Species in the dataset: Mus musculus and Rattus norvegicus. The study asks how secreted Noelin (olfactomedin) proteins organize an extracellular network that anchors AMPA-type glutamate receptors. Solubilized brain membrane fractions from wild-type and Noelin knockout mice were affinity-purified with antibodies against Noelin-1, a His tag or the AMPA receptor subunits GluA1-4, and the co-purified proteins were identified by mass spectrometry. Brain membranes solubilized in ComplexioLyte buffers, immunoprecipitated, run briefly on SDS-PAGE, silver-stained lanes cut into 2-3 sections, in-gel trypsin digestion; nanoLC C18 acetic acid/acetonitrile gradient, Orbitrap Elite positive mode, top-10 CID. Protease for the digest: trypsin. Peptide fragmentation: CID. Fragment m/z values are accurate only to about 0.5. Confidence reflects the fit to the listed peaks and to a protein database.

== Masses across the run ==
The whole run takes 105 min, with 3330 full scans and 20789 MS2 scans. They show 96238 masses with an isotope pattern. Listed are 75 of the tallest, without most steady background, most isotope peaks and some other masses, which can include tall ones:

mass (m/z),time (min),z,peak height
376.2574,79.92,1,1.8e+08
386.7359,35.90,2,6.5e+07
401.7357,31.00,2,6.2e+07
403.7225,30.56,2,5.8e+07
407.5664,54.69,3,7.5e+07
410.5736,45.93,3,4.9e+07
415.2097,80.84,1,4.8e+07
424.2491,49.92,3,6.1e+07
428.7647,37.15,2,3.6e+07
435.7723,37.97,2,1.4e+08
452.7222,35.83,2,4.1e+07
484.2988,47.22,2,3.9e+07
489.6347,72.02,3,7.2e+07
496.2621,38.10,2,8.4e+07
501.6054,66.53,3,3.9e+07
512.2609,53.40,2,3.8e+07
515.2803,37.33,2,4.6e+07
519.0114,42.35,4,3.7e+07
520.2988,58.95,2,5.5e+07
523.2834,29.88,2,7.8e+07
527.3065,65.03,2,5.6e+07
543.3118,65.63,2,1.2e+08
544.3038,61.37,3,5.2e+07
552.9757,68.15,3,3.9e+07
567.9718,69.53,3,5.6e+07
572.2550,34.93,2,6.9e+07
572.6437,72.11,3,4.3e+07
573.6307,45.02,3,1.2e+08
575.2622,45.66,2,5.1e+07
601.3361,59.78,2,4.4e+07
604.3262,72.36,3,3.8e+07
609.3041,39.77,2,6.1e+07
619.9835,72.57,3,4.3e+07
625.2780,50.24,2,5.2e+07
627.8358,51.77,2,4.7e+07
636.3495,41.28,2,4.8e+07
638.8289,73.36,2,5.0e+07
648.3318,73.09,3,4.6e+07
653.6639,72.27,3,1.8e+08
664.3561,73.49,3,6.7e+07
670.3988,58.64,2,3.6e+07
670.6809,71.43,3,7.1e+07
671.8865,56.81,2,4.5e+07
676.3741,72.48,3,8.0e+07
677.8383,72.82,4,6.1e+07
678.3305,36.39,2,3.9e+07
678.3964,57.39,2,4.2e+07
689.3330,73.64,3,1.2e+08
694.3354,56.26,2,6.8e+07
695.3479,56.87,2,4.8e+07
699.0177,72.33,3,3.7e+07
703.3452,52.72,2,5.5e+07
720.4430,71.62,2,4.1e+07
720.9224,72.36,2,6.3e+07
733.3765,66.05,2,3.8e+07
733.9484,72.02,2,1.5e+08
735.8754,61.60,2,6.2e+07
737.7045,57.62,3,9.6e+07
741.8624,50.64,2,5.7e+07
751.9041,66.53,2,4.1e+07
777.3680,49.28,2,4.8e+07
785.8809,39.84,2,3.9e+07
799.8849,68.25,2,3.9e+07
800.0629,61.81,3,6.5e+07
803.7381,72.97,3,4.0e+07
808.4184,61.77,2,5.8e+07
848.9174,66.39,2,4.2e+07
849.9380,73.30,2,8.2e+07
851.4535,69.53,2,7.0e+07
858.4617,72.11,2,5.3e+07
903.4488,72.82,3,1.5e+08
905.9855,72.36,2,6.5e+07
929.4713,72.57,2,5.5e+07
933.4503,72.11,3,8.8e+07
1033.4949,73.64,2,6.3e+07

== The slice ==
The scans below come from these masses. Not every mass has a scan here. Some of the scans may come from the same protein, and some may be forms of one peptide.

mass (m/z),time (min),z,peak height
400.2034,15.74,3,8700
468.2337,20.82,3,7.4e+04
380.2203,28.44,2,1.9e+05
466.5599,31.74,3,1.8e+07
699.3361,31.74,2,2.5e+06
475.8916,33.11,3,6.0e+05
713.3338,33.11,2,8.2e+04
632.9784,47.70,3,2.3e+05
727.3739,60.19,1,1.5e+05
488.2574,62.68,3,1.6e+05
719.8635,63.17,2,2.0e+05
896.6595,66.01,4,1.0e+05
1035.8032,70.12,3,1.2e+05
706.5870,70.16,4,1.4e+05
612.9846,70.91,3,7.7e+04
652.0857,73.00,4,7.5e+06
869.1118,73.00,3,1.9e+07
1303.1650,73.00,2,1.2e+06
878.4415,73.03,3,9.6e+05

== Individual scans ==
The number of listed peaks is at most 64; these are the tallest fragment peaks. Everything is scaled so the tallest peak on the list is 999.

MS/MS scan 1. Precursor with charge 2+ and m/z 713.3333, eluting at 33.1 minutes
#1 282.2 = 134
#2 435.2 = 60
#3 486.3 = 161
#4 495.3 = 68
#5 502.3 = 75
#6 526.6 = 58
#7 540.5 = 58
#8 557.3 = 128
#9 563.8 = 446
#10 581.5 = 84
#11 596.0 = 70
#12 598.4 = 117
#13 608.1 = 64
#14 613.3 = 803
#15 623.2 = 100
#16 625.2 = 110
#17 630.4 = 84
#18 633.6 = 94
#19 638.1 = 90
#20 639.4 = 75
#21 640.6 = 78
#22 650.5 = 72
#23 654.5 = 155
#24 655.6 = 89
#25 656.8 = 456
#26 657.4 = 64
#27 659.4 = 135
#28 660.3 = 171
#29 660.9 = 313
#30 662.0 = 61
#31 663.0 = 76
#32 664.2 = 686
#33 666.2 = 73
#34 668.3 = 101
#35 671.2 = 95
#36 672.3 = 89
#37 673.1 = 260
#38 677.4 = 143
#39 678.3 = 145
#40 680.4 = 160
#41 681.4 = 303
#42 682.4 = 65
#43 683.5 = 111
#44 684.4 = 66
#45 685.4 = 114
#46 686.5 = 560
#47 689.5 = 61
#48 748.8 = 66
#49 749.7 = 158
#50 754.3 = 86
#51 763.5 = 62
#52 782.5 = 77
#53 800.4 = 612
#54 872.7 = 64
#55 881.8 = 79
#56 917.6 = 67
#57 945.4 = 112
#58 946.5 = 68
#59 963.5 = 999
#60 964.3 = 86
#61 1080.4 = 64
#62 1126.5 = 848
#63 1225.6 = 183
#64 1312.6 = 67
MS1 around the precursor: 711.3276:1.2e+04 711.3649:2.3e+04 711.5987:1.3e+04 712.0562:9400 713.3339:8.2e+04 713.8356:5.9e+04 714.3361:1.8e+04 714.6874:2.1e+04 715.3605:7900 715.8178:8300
Peptide candidates:
* ISVYYNEASS(+27.99)HK [toss-up]
* ISVYYNEAS(+27.99)SHK [toss-up]
Positional isomers that this scan does not fully resolve.
From: Tubulin beta-3 chain (Tubb3, Q9ERD7)
Ions assigned, taking the likeliest candidate:
  486.3 y4
  557.3 y5
  686.5 y6
  800.4 y7
  963.5 y8
  1126.5 y9
  563.8 y9^2
  1225.6 y10
  613.3 y10^2
  1312.6 y11
  656.8 y11^2
  668.3 y6-18
  782.5 y7-18
  945.4 y8-18
  282.2 b3-18
  435.2 a4
  598.4 a5
  964.3 y8+i

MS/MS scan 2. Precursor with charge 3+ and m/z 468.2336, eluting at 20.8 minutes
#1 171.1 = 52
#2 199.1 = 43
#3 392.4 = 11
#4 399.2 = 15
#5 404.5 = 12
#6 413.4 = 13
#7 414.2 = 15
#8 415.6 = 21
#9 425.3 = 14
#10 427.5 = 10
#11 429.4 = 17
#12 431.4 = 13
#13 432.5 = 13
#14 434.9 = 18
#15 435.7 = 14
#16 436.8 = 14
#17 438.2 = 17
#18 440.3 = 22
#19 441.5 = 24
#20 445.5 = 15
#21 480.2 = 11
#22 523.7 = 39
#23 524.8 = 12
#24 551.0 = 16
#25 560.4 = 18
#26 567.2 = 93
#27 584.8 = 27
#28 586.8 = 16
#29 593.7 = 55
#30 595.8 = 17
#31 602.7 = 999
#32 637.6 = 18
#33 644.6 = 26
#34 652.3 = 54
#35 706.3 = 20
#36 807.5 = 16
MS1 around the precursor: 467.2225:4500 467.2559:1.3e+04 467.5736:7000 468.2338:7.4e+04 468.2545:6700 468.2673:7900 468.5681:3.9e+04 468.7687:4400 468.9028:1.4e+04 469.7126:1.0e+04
Peptide candidates:
* VVASSTGHLSDSSR [near certain]
From: Serine/threonine-protein kinase WNK2 (Wnk2, Q3UH66)
Ions assigned:
  523.7 y10^2
  567.2 y11^2
  602.7 y12^2
  652.3 y13^2
  199.1 b2
  593.7 y12-18^2
  171.1 a2

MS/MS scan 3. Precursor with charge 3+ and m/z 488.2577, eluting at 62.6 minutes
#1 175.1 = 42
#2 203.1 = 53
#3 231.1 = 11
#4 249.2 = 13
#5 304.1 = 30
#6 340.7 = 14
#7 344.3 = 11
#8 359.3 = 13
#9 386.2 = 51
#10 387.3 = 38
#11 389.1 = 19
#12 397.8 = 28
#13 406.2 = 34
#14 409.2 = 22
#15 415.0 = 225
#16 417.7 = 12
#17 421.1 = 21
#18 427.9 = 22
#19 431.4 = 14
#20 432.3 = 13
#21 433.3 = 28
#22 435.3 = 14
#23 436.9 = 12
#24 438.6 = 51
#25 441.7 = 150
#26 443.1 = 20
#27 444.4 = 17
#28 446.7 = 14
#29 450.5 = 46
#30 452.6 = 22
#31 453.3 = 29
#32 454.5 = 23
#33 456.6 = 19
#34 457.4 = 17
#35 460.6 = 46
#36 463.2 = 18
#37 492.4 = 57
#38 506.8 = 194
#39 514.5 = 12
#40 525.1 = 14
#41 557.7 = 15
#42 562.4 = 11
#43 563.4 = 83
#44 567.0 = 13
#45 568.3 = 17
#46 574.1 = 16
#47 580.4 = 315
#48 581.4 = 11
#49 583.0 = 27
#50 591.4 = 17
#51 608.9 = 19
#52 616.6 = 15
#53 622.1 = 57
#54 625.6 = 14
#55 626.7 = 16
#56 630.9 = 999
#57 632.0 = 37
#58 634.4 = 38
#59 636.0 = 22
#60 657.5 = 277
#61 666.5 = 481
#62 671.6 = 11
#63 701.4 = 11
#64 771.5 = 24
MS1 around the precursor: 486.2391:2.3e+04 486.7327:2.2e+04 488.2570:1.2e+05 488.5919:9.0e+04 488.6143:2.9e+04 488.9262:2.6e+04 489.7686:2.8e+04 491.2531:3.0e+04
Peptide candidates:
* MATFLQHAAGFLR [near certain]
From: S phase cyclin A-associated protein in the ER (Scaper, F8VQ70)
Ions assigned:
  492.4 y4
  563.4 y5
  634.4 y6
  771.5 y7
  386.2 y7^2
  450.5 y8^2
  506.8 y9^2
  580.4 y10^2
  630.9 y11^2
  666.5 y12^2
  203.1 b2
  304.1 b3
  657.5 y12-18^2
  415.0 y11-18^3 or b7^2
  441.7 b8-18^2 or y8-17^2

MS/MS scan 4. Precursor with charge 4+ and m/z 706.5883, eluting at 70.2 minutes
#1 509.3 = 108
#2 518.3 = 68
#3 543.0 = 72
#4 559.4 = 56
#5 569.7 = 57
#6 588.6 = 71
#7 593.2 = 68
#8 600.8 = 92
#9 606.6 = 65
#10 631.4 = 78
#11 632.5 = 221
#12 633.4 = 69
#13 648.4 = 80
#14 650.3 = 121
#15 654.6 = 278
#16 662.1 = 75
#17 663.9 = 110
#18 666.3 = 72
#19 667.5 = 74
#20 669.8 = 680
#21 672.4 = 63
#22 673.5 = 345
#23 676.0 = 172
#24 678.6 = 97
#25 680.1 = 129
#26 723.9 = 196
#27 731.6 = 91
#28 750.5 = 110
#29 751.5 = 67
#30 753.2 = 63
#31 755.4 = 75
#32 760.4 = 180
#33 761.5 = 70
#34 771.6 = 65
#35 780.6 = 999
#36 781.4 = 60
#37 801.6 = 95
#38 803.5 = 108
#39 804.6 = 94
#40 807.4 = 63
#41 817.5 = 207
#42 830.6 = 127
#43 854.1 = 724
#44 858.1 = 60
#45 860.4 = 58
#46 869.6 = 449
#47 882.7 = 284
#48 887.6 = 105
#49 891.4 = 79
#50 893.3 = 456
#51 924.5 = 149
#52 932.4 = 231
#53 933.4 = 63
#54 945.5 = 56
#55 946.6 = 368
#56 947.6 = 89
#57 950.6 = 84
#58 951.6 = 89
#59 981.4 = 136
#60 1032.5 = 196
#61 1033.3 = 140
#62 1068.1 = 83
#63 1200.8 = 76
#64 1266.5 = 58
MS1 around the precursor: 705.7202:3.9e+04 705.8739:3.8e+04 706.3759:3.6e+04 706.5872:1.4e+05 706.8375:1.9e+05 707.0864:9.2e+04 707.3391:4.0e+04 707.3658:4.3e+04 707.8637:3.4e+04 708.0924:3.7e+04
Peptide candidates:
* SGAFGHLFRPDNFIFGQS(+27.99)GAGNNWAK [very likely]
From: Tubulin beta-3 chain (Tubb3, Q9ERD7)
Ions assigned:
  518.3 y4
  632.5 y5
  760.4 y7
  932.4 y9
  559.4 y11^2
  650.3 b12^2
  723.9 b13^2
  780.6 b14^2
  854.1 b15^2
  882.7 b16^2
  946.6 b17^2
  1032.5 b19^2
  1068.1 b20^2
  731.6 b21^3
  869.6 b24^3
  893.3 b25^3
  945.5 a9
  669.8 y18^3 or b18^3
  817.5 y8 or b8
  633.4 y5+i
  761.5 y7+i
  933.4 y9+i

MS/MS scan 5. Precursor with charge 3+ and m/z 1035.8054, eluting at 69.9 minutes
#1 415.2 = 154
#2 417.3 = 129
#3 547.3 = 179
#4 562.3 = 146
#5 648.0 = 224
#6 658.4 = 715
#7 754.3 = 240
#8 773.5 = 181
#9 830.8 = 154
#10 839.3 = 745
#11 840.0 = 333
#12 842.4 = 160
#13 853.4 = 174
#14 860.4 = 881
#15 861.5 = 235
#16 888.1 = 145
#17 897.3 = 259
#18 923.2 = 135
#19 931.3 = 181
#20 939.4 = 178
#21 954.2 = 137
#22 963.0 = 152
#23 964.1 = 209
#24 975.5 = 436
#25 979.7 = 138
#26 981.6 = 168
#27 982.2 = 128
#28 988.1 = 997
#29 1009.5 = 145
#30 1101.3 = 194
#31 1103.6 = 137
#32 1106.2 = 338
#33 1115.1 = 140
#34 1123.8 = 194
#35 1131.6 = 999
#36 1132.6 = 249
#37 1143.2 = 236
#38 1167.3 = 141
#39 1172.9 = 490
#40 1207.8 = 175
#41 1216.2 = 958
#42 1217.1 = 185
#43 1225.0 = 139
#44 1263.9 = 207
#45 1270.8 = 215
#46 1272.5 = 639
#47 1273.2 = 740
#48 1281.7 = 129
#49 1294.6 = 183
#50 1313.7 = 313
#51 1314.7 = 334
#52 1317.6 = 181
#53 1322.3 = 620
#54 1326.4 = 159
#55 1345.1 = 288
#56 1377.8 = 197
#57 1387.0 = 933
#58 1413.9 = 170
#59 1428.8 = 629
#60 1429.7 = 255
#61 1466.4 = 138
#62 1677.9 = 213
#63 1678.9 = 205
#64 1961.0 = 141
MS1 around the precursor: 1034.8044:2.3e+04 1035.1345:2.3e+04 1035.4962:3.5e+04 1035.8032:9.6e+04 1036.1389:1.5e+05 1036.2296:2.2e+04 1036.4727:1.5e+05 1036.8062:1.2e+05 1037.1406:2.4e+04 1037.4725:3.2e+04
Peptide candidates:
* FWEVISDEHGIDPS(+27.99)GNYVGDSDLQLER [very likely]
From: Tubulin beta-3 chain (Tubb3, Q9ERD7)
Ions assigned:
  417.3 y3
  658.4 y5
  773.5 y6
  860.4 y7
  975.5 y8
  1131.6 y10
  1294.6 y11
  648.0 y11^2
  1677.9 y15
  839.3 y15^2
  982.2 y18^2
  1172.9 y21^2
  1216.2 y22^2
  1272.5 y23^2
  1322.3 y24^2
  1387.0 y25^2
  562.3 b4
  1313.7 b11
  1428.8 b12
  988.1 b17^2
  1123.8 b20^2
  1167.3 b21^2
  1345.1 b24^2
  1466.4 b26^2
  842.4 y7-18
  888.1 y16-18^2
  1106.2 y20-18^2
  1377.8 y25-18^2
  754.3 b13-18^2
  897.3 y16^2 or b16-18^2
  861.5 y7+i
  1132.6 y10+i
  1429.7 b12+i
  1678.9 y15+i

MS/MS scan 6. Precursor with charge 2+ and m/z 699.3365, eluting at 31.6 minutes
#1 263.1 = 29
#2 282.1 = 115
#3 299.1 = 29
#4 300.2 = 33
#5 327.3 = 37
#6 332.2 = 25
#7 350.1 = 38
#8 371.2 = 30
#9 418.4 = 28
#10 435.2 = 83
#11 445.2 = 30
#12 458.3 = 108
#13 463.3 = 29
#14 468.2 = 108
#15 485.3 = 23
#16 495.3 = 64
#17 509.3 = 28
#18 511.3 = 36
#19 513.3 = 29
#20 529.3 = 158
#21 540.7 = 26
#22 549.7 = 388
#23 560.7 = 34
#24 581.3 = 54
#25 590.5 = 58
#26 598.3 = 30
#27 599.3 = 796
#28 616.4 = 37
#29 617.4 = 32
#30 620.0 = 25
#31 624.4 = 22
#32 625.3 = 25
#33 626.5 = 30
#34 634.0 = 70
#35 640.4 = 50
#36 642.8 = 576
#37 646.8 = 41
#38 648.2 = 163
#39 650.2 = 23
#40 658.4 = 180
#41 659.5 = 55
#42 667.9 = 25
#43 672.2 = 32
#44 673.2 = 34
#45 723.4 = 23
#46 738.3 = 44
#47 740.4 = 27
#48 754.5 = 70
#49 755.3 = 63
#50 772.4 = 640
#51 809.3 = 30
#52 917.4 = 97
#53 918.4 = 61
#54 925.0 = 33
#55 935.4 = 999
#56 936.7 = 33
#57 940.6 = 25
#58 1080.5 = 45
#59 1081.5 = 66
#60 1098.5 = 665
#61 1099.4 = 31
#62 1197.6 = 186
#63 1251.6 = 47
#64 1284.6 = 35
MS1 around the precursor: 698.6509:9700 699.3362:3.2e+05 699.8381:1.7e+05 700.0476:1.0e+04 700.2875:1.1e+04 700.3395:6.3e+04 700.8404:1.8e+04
Peptide candidates:
* ISVYYNEASSHK [near certain]
From: Tubulin beta-3 chain (Tubb3, Q9ERD7)
Ions assigned:
  371.2 y3
  458.3 y4
  529.3 y5
  658.4 y6
  772.4 y7
  935.4 y8
  468.2 y8^2
  1098.5 y9
  549.7 y9^2
  1197.6 y10
  599.3 y10^2
  1284.6 y11
  642.8 y11^2
  300.2 b3
  463.3 b4
  740.4 b6
  940.6 b8
  1251.6 b11
  511.3 y5-18
  754.5 y7-18
  917.4 y8-18
  1080.5 y9-18
  1081.5 y9-17
  282.1 b3-18
  445.2 b4-18
  723.4 b6-17
  435.2 a4
  598.3 a5
  659.5 y6+i
  1099.4 y9+i

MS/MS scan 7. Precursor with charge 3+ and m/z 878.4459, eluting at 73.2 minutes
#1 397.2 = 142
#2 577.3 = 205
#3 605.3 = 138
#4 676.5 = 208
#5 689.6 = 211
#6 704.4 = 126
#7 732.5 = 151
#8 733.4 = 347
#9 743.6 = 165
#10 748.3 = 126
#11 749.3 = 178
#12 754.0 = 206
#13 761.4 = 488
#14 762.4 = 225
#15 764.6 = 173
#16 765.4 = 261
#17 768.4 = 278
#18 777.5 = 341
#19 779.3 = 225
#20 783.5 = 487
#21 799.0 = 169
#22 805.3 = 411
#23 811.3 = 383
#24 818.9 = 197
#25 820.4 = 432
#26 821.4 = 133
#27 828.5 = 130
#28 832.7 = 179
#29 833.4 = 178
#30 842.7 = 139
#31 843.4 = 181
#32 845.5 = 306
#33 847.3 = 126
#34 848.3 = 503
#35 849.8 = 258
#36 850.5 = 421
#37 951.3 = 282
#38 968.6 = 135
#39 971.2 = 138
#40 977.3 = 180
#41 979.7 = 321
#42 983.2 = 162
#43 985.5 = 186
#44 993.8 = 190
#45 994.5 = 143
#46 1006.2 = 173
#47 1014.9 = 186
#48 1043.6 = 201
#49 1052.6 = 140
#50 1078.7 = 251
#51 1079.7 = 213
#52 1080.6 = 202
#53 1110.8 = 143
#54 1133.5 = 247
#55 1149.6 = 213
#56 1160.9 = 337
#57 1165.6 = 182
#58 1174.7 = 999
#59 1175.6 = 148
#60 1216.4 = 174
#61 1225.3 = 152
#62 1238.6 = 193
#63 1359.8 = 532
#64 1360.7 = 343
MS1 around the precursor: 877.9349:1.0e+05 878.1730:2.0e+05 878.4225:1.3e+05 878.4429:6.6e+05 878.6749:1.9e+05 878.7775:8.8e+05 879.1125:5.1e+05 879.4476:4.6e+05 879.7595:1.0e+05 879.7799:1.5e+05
Peptide candidates: unassigned

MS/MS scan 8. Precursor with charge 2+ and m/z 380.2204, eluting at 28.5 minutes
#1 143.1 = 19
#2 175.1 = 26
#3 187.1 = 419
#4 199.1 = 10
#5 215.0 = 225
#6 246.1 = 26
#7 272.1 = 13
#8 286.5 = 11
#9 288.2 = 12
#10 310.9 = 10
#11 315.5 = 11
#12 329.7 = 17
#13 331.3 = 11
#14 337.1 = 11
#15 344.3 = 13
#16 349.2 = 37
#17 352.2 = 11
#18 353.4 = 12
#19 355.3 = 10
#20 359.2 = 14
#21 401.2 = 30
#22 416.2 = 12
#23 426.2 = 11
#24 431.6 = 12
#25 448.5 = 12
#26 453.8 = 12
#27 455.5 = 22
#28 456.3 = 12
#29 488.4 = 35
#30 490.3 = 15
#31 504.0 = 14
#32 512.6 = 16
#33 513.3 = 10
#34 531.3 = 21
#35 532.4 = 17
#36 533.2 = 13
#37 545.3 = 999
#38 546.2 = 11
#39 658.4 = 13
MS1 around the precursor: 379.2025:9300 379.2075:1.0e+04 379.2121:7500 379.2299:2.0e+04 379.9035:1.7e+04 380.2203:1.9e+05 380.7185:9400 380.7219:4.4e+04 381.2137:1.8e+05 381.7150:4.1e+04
Peptide candidates:
* TLGEIAR [near certain]
From: S phase cyclin A-associated protein in the ER (Scaper, F8VQ70)
Ions assigned:
  175.1 y1
  246.1 y2
  488.4 y4
  545.3 y5
  215.0 b2
  401.2 b4
  187.1 a2
  546.2 y5+i

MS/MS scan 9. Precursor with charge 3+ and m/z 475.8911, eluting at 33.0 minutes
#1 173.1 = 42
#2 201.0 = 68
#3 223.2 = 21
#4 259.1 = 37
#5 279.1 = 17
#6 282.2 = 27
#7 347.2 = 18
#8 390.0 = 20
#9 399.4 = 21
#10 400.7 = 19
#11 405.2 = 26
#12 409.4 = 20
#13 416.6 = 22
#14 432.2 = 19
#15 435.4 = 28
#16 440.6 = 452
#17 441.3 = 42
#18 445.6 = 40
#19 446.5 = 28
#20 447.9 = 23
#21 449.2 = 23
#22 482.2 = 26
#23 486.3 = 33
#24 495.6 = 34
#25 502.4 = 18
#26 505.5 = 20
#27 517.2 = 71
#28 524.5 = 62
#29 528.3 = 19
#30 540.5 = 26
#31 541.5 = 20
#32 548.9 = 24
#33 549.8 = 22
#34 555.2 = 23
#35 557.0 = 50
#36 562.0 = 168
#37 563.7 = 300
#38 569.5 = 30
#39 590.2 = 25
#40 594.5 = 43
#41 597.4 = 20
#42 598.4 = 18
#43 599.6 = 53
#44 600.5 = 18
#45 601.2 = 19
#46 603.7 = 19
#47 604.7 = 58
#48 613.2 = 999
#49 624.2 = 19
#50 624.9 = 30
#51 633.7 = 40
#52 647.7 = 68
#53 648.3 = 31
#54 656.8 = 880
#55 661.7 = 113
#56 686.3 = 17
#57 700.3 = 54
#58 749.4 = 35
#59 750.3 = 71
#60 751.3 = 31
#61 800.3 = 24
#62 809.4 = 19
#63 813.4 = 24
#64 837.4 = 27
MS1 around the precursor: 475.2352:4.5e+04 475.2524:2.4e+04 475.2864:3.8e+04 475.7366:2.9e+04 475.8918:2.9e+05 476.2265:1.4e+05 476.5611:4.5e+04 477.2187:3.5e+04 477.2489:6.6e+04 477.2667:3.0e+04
Peptide candidates:
* ISVYYNEASS(+27.99)HK [toss-up]
* ISVYYNEAS(+27.99)SHK [toss-up]
Positional isomers that this scan does not fully resolve.
From: Tubulin beta-3 chain (Tubb3, Q9ERD7)
Ions assigned, taking the likeliest candidate:
  800.3 y7
  482.2 y8^2
  563.7 y9^2
  613.2 y10^2
  656.8 y11^2
  201.0 b2
  282.2 b3-18
  173.1 a2

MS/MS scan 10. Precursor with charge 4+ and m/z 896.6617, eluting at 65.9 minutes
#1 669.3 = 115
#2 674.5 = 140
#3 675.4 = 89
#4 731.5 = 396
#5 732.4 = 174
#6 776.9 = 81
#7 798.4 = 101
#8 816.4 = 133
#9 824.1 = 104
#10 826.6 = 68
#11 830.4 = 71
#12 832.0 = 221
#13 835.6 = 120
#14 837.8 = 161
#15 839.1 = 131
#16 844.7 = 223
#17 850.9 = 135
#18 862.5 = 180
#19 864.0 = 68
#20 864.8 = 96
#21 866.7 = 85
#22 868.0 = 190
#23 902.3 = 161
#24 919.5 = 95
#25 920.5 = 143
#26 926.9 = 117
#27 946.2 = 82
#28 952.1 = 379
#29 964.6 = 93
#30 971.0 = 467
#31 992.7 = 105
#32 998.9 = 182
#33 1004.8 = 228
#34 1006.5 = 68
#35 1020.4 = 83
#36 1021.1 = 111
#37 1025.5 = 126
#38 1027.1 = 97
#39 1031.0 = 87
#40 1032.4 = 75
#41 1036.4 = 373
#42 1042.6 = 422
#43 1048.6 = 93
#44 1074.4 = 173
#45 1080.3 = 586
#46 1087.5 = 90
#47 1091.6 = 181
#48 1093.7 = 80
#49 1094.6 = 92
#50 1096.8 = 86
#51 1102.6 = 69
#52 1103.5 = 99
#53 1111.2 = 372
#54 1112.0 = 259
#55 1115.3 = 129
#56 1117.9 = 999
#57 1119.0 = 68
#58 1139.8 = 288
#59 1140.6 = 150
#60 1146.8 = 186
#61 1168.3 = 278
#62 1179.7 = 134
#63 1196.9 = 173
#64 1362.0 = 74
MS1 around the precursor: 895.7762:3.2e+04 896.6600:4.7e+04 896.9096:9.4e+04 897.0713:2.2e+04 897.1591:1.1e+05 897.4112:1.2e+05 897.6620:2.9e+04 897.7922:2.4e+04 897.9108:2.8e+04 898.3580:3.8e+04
Peptide candidates:
* KEC(+57.02)ENC(+57.02)DC(+57.02)LQGFQLTHSLGGGTGS(+27.99)GMGTLLISK [likely]
* KEC(+57.02)ENC(+57.02)DC(+57.02)LQGFQLTHSLGGGT(+27.99)GSGMGTLLISK [long shot]
Positional isomers that this scan does not fully resolve.
From: Tubulin beta-3 chain (Tubb3, Q9ERD7), if the peptide is right
Ions assigned, taking the likeliest candidate:
  674.5 y6
  731.5 y7
  862.5 y8
  919.5 y9
  1091.6 y11
  830.4 y25^3
  669.3 b10^2
  835.6 b13^2
  1111.2 b18^2
  1139.8 b19^2
  1168.3 b20^2
  1362.0 b25^2
  952.1 b26^3
  971.0 b27^3
  1042.6 b29^3
  1080.3 b30^3
  1117.9 b31^3
  850.9 y18^2 or b23^3
  732.4 y7+i

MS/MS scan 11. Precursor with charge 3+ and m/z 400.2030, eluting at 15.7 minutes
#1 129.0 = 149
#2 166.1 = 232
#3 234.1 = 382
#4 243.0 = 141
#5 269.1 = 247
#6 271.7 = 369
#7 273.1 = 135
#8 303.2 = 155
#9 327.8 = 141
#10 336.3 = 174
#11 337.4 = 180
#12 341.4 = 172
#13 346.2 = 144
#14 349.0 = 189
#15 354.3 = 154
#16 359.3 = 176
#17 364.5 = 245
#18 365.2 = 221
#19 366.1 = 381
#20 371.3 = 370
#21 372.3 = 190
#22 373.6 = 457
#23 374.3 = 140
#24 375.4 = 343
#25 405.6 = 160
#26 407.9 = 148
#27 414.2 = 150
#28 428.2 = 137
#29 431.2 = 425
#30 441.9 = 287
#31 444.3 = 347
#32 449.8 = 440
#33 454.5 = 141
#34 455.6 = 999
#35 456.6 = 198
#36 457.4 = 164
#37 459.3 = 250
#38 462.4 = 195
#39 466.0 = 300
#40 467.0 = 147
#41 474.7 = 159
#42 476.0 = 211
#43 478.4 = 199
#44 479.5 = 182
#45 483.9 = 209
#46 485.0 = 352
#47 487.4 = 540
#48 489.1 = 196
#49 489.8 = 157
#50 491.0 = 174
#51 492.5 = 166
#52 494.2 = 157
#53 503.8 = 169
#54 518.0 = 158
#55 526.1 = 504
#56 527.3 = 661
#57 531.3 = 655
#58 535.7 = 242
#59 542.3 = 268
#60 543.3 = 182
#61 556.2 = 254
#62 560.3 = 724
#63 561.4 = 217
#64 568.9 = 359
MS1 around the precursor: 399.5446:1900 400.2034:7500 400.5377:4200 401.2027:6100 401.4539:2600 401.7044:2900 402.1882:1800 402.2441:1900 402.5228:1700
Peptide candidates:
* HMEQIEQRK [near certain]
From: S phase cyclin A-associated protein in the ER (Scaper, F8VQ70)
Ions assigned:
  303.2 y2
  431.2 y3
  560.3 y4
  337.4 y5^2
  466.0 y7^2
  531.3 y8^2
  269.1 b2
  526.1 b4
  561.4 y4+i

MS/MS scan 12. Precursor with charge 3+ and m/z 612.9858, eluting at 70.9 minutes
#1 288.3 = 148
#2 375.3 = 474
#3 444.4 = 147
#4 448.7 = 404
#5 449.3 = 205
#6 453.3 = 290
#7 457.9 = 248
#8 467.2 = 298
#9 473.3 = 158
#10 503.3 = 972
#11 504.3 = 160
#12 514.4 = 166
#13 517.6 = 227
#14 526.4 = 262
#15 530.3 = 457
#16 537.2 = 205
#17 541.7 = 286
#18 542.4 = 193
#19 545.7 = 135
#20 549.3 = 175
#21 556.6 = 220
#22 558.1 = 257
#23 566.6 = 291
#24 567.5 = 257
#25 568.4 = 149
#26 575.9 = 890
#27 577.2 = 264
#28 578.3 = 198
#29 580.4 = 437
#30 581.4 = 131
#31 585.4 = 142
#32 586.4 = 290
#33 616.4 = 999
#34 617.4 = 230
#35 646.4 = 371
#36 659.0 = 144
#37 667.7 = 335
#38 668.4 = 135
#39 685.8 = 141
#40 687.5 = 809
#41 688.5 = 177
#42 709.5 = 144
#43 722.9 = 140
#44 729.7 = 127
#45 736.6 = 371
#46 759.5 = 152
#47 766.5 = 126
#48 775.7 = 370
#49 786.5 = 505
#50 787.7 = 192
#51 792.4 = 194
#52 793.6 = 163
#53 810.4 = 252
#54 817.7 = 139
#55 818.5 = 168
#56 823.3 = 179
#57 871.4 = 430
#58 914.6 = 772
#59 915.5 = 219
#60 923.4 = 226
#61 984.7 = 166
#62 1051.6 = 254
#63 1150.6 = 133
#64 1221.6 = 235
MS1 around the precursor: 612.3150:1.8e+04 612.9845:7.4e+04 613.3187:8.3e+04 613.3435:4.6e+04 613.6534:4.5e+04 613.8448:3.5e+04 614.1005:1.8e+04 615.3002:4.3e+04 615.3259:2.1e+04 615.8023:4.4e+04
Peptide candidates:
* DSYTQNTIQVAIQSLR [near certain]
From: S phase cyclin A-associated protein in the ER (Scaper, F8VQ70)
Ions assigned:
  288.3 y2
  375.3 y3
  503.3 y4
  616.4 y5
  687.5 y6
  786.5 y7
  914.6 y8
  457.9 y8^2
  514.4 y9^2
  685.8 y12^2
  736.6 y13^2
  467.2 b4
  810.4 b7
  923.4 b8
  1051.6 b9
  526.4 b9^2
  1150.6 b10
  575.9 b10^2
  1221.6 b11
  667.7 b12^2
  775.7 b14^2
  453.3 b8-18^2
  659.0 b12-18^2
  722.9 b13-18^2
  766.5 b14-18^2
  504.3 y4+i
  617.4 y5+i
  688.5 y6+i
  787.7 y7+i
  915.5 y8+i

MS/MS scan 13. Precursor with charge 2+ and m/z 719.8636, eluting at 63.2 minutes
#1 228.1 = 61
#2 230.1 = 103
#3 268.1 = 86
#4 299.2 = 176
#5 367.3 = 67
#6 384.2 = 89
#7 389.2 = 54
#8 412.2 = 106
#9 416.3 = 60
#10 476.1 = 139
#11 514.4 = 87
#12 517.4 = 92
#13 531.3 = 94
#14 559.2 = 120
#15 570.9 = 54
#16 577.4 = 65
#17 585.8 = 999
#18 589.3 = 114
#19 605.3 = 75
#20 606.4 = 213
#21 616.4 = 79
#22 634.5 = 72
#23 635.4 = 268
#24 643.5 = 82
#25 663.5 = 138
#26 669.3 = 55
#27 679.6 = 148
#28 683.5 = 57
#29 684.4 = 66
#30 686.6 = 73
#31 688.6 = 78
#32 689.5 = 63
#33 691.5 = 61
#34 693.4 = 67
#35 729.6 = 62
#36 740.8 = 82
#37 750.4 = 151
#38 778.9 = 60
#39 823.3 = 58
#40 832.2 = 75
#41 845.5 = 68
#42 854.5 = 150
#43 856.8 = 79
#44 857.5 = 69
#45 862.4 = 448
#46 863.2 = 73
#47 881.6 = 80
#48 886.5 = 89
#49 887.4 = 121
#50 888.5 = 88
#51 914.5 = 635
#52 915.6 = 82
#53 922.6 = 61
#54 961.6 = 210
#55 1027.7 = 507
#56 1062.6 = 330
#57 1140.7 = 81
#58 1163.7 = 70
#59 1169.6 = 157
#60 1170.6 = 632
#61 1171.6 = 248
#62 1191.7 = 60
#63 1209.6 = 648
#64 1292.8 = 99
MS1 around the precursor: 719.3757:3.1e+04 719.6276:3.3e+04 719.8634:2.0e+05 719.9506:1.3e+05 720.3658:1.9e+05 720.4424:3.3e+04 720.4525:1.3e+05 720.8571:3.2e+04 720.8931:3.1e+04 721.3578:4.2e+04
Peptide candidates:
* TQFTVC(+57.02)ILDDVK [near certain]
From: S phase cyclin A-associated protein in the ER (Scaper, F8VQ70)
Ions assigned:
  476.1 y4
  589.3 y5
  862.4 y7
  961.6 y8
  1062.6 y9
  1209.6 y10
  605.3 y10^2
  669.3 y11^2
  230.1 b2
  577.4 b5
  228.1 y2-18
  684.4 y6-18
  845.5 y7-17
  1191.7 y10-18
  559.2 b5-18
  863.2 y7+i

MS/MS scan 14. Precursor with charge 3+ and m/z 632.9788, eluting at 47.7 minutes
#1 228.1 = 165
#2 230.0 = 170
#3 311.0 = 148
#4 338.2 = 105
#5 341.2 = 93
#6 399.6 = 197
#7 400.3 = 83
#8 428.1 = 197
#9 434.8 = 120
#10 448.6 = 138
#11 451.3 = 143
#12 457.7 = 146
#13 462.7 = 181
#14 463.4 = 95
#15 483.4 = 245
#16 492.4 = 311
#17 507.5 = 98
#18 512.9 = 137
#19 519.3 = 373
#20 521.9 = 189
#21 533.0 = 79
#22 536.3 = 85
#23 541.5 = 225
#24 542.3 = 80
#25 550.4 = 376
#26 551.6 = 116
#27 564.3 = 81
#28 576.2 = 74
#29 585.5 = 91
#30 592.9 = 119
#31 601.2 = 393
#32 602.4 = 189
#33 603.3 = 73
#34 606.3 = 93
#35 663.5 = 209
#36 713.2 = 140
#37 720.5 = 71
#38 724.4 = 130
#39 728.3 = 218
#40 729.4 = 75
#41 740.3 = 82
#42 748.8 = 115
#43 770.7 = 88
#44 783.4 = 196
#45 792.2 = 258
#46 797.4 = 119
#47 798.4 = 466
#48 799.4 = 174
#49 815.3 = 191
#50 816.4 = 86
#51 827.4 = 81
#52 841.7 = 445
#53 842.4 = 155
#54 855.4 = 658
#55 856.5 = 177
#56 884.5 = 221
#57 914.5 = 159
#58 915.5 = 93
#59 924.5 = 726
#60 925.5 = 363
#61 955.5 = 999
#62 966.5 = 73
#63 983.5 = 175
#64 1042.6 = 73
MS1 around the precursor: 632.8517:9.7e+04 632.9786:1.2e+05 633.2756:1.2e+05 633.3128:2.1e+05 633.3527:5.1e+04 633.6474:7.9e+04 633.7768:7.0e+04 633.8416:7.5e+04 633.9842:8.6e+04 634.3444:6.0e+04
Peptide candidates:
* LHGC(+57.02)FLSVQGPVDENPK [near certain]
From: S phase cyclin A-associated protein in the ER (Scaper, F8VQ70)
Ions assigned:
  798.4 y7
  855.4 y8
  983.5 y9
  492.4 y9^2
  585.5 y11^2
  728.3 b6
  914.5 b8
  457.7 b8^2
  1042.6 b9
  521.9 b9^2
  550.4 b10^2
  770.7 b14^2
  827.4 b15^2
  341.2 y3-17
  966.5 y9-17
  576.2 y11-18^2
  512.9 b9-18^2
  729.4 b6+i
  799.4 y7+i
  856.5 y8+i
  915.5 b8+i

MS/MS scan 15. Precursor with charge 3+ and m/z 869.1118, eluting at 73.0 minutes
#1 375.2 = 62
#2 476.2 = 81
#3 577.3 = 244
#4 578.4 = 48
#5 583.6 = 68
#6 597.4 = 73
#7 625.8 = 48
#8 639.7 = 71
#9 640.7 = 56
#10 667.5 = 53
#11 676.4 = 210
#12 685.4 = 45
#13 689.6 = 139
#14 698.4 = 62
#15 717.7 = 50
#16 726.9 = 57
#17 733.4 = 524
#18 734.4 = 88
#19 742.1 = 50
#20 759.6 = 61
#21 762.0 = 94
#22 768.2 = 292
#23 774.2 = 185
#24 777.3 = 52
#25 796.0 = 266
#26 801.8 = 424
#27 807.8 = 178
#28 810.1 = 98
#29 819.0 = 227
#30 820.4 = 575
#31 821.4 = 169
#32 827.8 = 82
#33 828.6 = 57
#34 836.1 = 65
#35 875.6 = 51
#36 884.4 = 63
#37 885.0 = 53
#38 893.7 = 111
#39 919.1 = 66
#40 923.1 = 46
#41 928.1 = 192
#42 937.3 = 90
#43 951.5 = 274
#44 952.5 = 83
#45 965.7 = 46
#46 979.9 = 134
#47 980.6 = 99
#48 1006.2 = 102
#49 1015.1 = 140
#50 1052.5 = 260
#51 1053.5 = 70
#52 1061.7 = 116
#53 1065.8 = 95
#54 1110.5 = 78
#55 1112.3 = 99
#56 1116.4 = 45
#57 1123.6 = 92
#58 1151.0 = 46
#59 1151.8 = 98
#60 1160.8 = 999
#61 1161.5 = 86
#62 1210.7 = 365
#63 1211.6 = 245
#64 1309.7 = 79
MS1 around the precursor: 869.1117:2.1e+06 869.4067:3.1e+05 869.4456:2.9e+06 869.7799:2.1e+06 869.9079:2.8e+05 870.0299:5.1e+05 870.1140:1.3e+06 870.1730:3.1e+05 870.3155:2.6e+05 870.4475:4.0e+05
Peptide candidates:
* LATPTYGDLNHLVSATMSGVTTSLR [near certain]
From: Tubulin beta-3 chain (Tubb3, Q9ERD7)
Ions assigned:
  375.2 y3
  476.2 y4
  577.3 y5
  676.4 y6
  733.4 y7
  820.4 y8
  951.5 y9
  1052.5 y10
  1123.6 y11
  1210.7 y12
  1309.7 y13
  979.9 y19^2
  1061.7 y20^2
  1112.3 y21^2
  1160.8 y22^2
  774.2 y22^3
  807.8 y23^3
  698.4 b13^2
  777.3 b15^2
  827.8 b16^2
  937.3 b18^2
  965.7 b19^2
  1015.1 b20^2
  1065.8 b21^2
  801.8 y23-18^3
  689.6 b13-18^2
  819.0 b16-18^2
  928.1 b18-18^2
  893.7 b17^2 or y17^2
  578.4 y5+i
  734.4 y7+i
  821.4 y8+i
  952.5 y9+i
  1053.5 y10+i
  1211.6 y12+i

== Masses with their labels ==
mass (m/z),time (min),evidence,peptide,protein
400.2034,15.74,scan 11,HMEQIEQRK,Scaper
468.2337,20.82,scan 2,VVASSTGHLSDSSR,Wnk2
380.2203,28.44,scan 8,TLGEIAR,Scaper
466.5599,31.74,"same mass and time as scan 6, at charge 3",ISVYYNEASSHK,Tubb3
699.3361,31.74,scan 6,ISVYYNEASSHK,Tubb3
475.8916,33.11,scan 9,ISVYYNEASS(+27.99)HK (site uncertain),Tubb3
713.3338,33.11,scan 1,ISVYYNEASS(+27.99)HK (site uncertain),Tubb3
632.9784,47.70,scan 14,LHGC(+57.02)FLSVQGPVDENPK,Scaper
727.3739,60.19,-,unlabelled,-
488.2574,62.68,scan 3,MATFLQHAAGFLR,Scaper
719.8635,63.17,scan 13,TQFTVC(+57.02)ILDDVK,Scaper
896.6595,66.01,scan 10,KEC(+57.02)ENC(+57.02)DC(+57.02)LQGFQLTHSLGGGTGS(+27.99)GMGTLLISK (uncertain),"Tubb3, if the peptide is right"
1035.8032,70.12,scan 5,FWEVISDEHGIDPS(+27.99)GNYVGDSDLQLER,Tubb3
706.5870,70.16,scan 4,SGAFGHLFRPDNFIFGQS(+27.99)GAGNNWAK,Tubb3
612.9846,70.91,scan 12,DSYTQNTIQVAIQSLR,Scaper
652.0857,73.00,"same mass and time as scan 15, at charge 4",LATPTYGDLNHLVSATMSGVTTSLR,Tubb3
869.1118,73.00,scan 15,LATPTYGDLNHLVSATMSGVTTSLR,Tubb3
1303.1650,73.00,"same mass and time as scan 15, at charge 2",LATPTYGDLNHLVSATMSGVTTSLR,Tubb3
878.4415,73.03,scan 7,unlabelled,-

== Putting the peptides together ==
- Scans 1, 4, 5, 6, 9 and 15: 4 peptides of Tubulin beta-3 chain (Tubb3, Q9ERD7). These scans cover residues 20-58, 78-103 and 217-241 of its 450 residues. Scan 10 may belong here too.
- Scans 3, 8, 11, 12, 13 and 14: 6 peptides of S phase cyclin A-associated protein in the ER (Scaper, F8VQ70). These scans cover residues 341-352, 756-764, 934-940, 1114-1143 and 1204-1219 of its 1398 residues.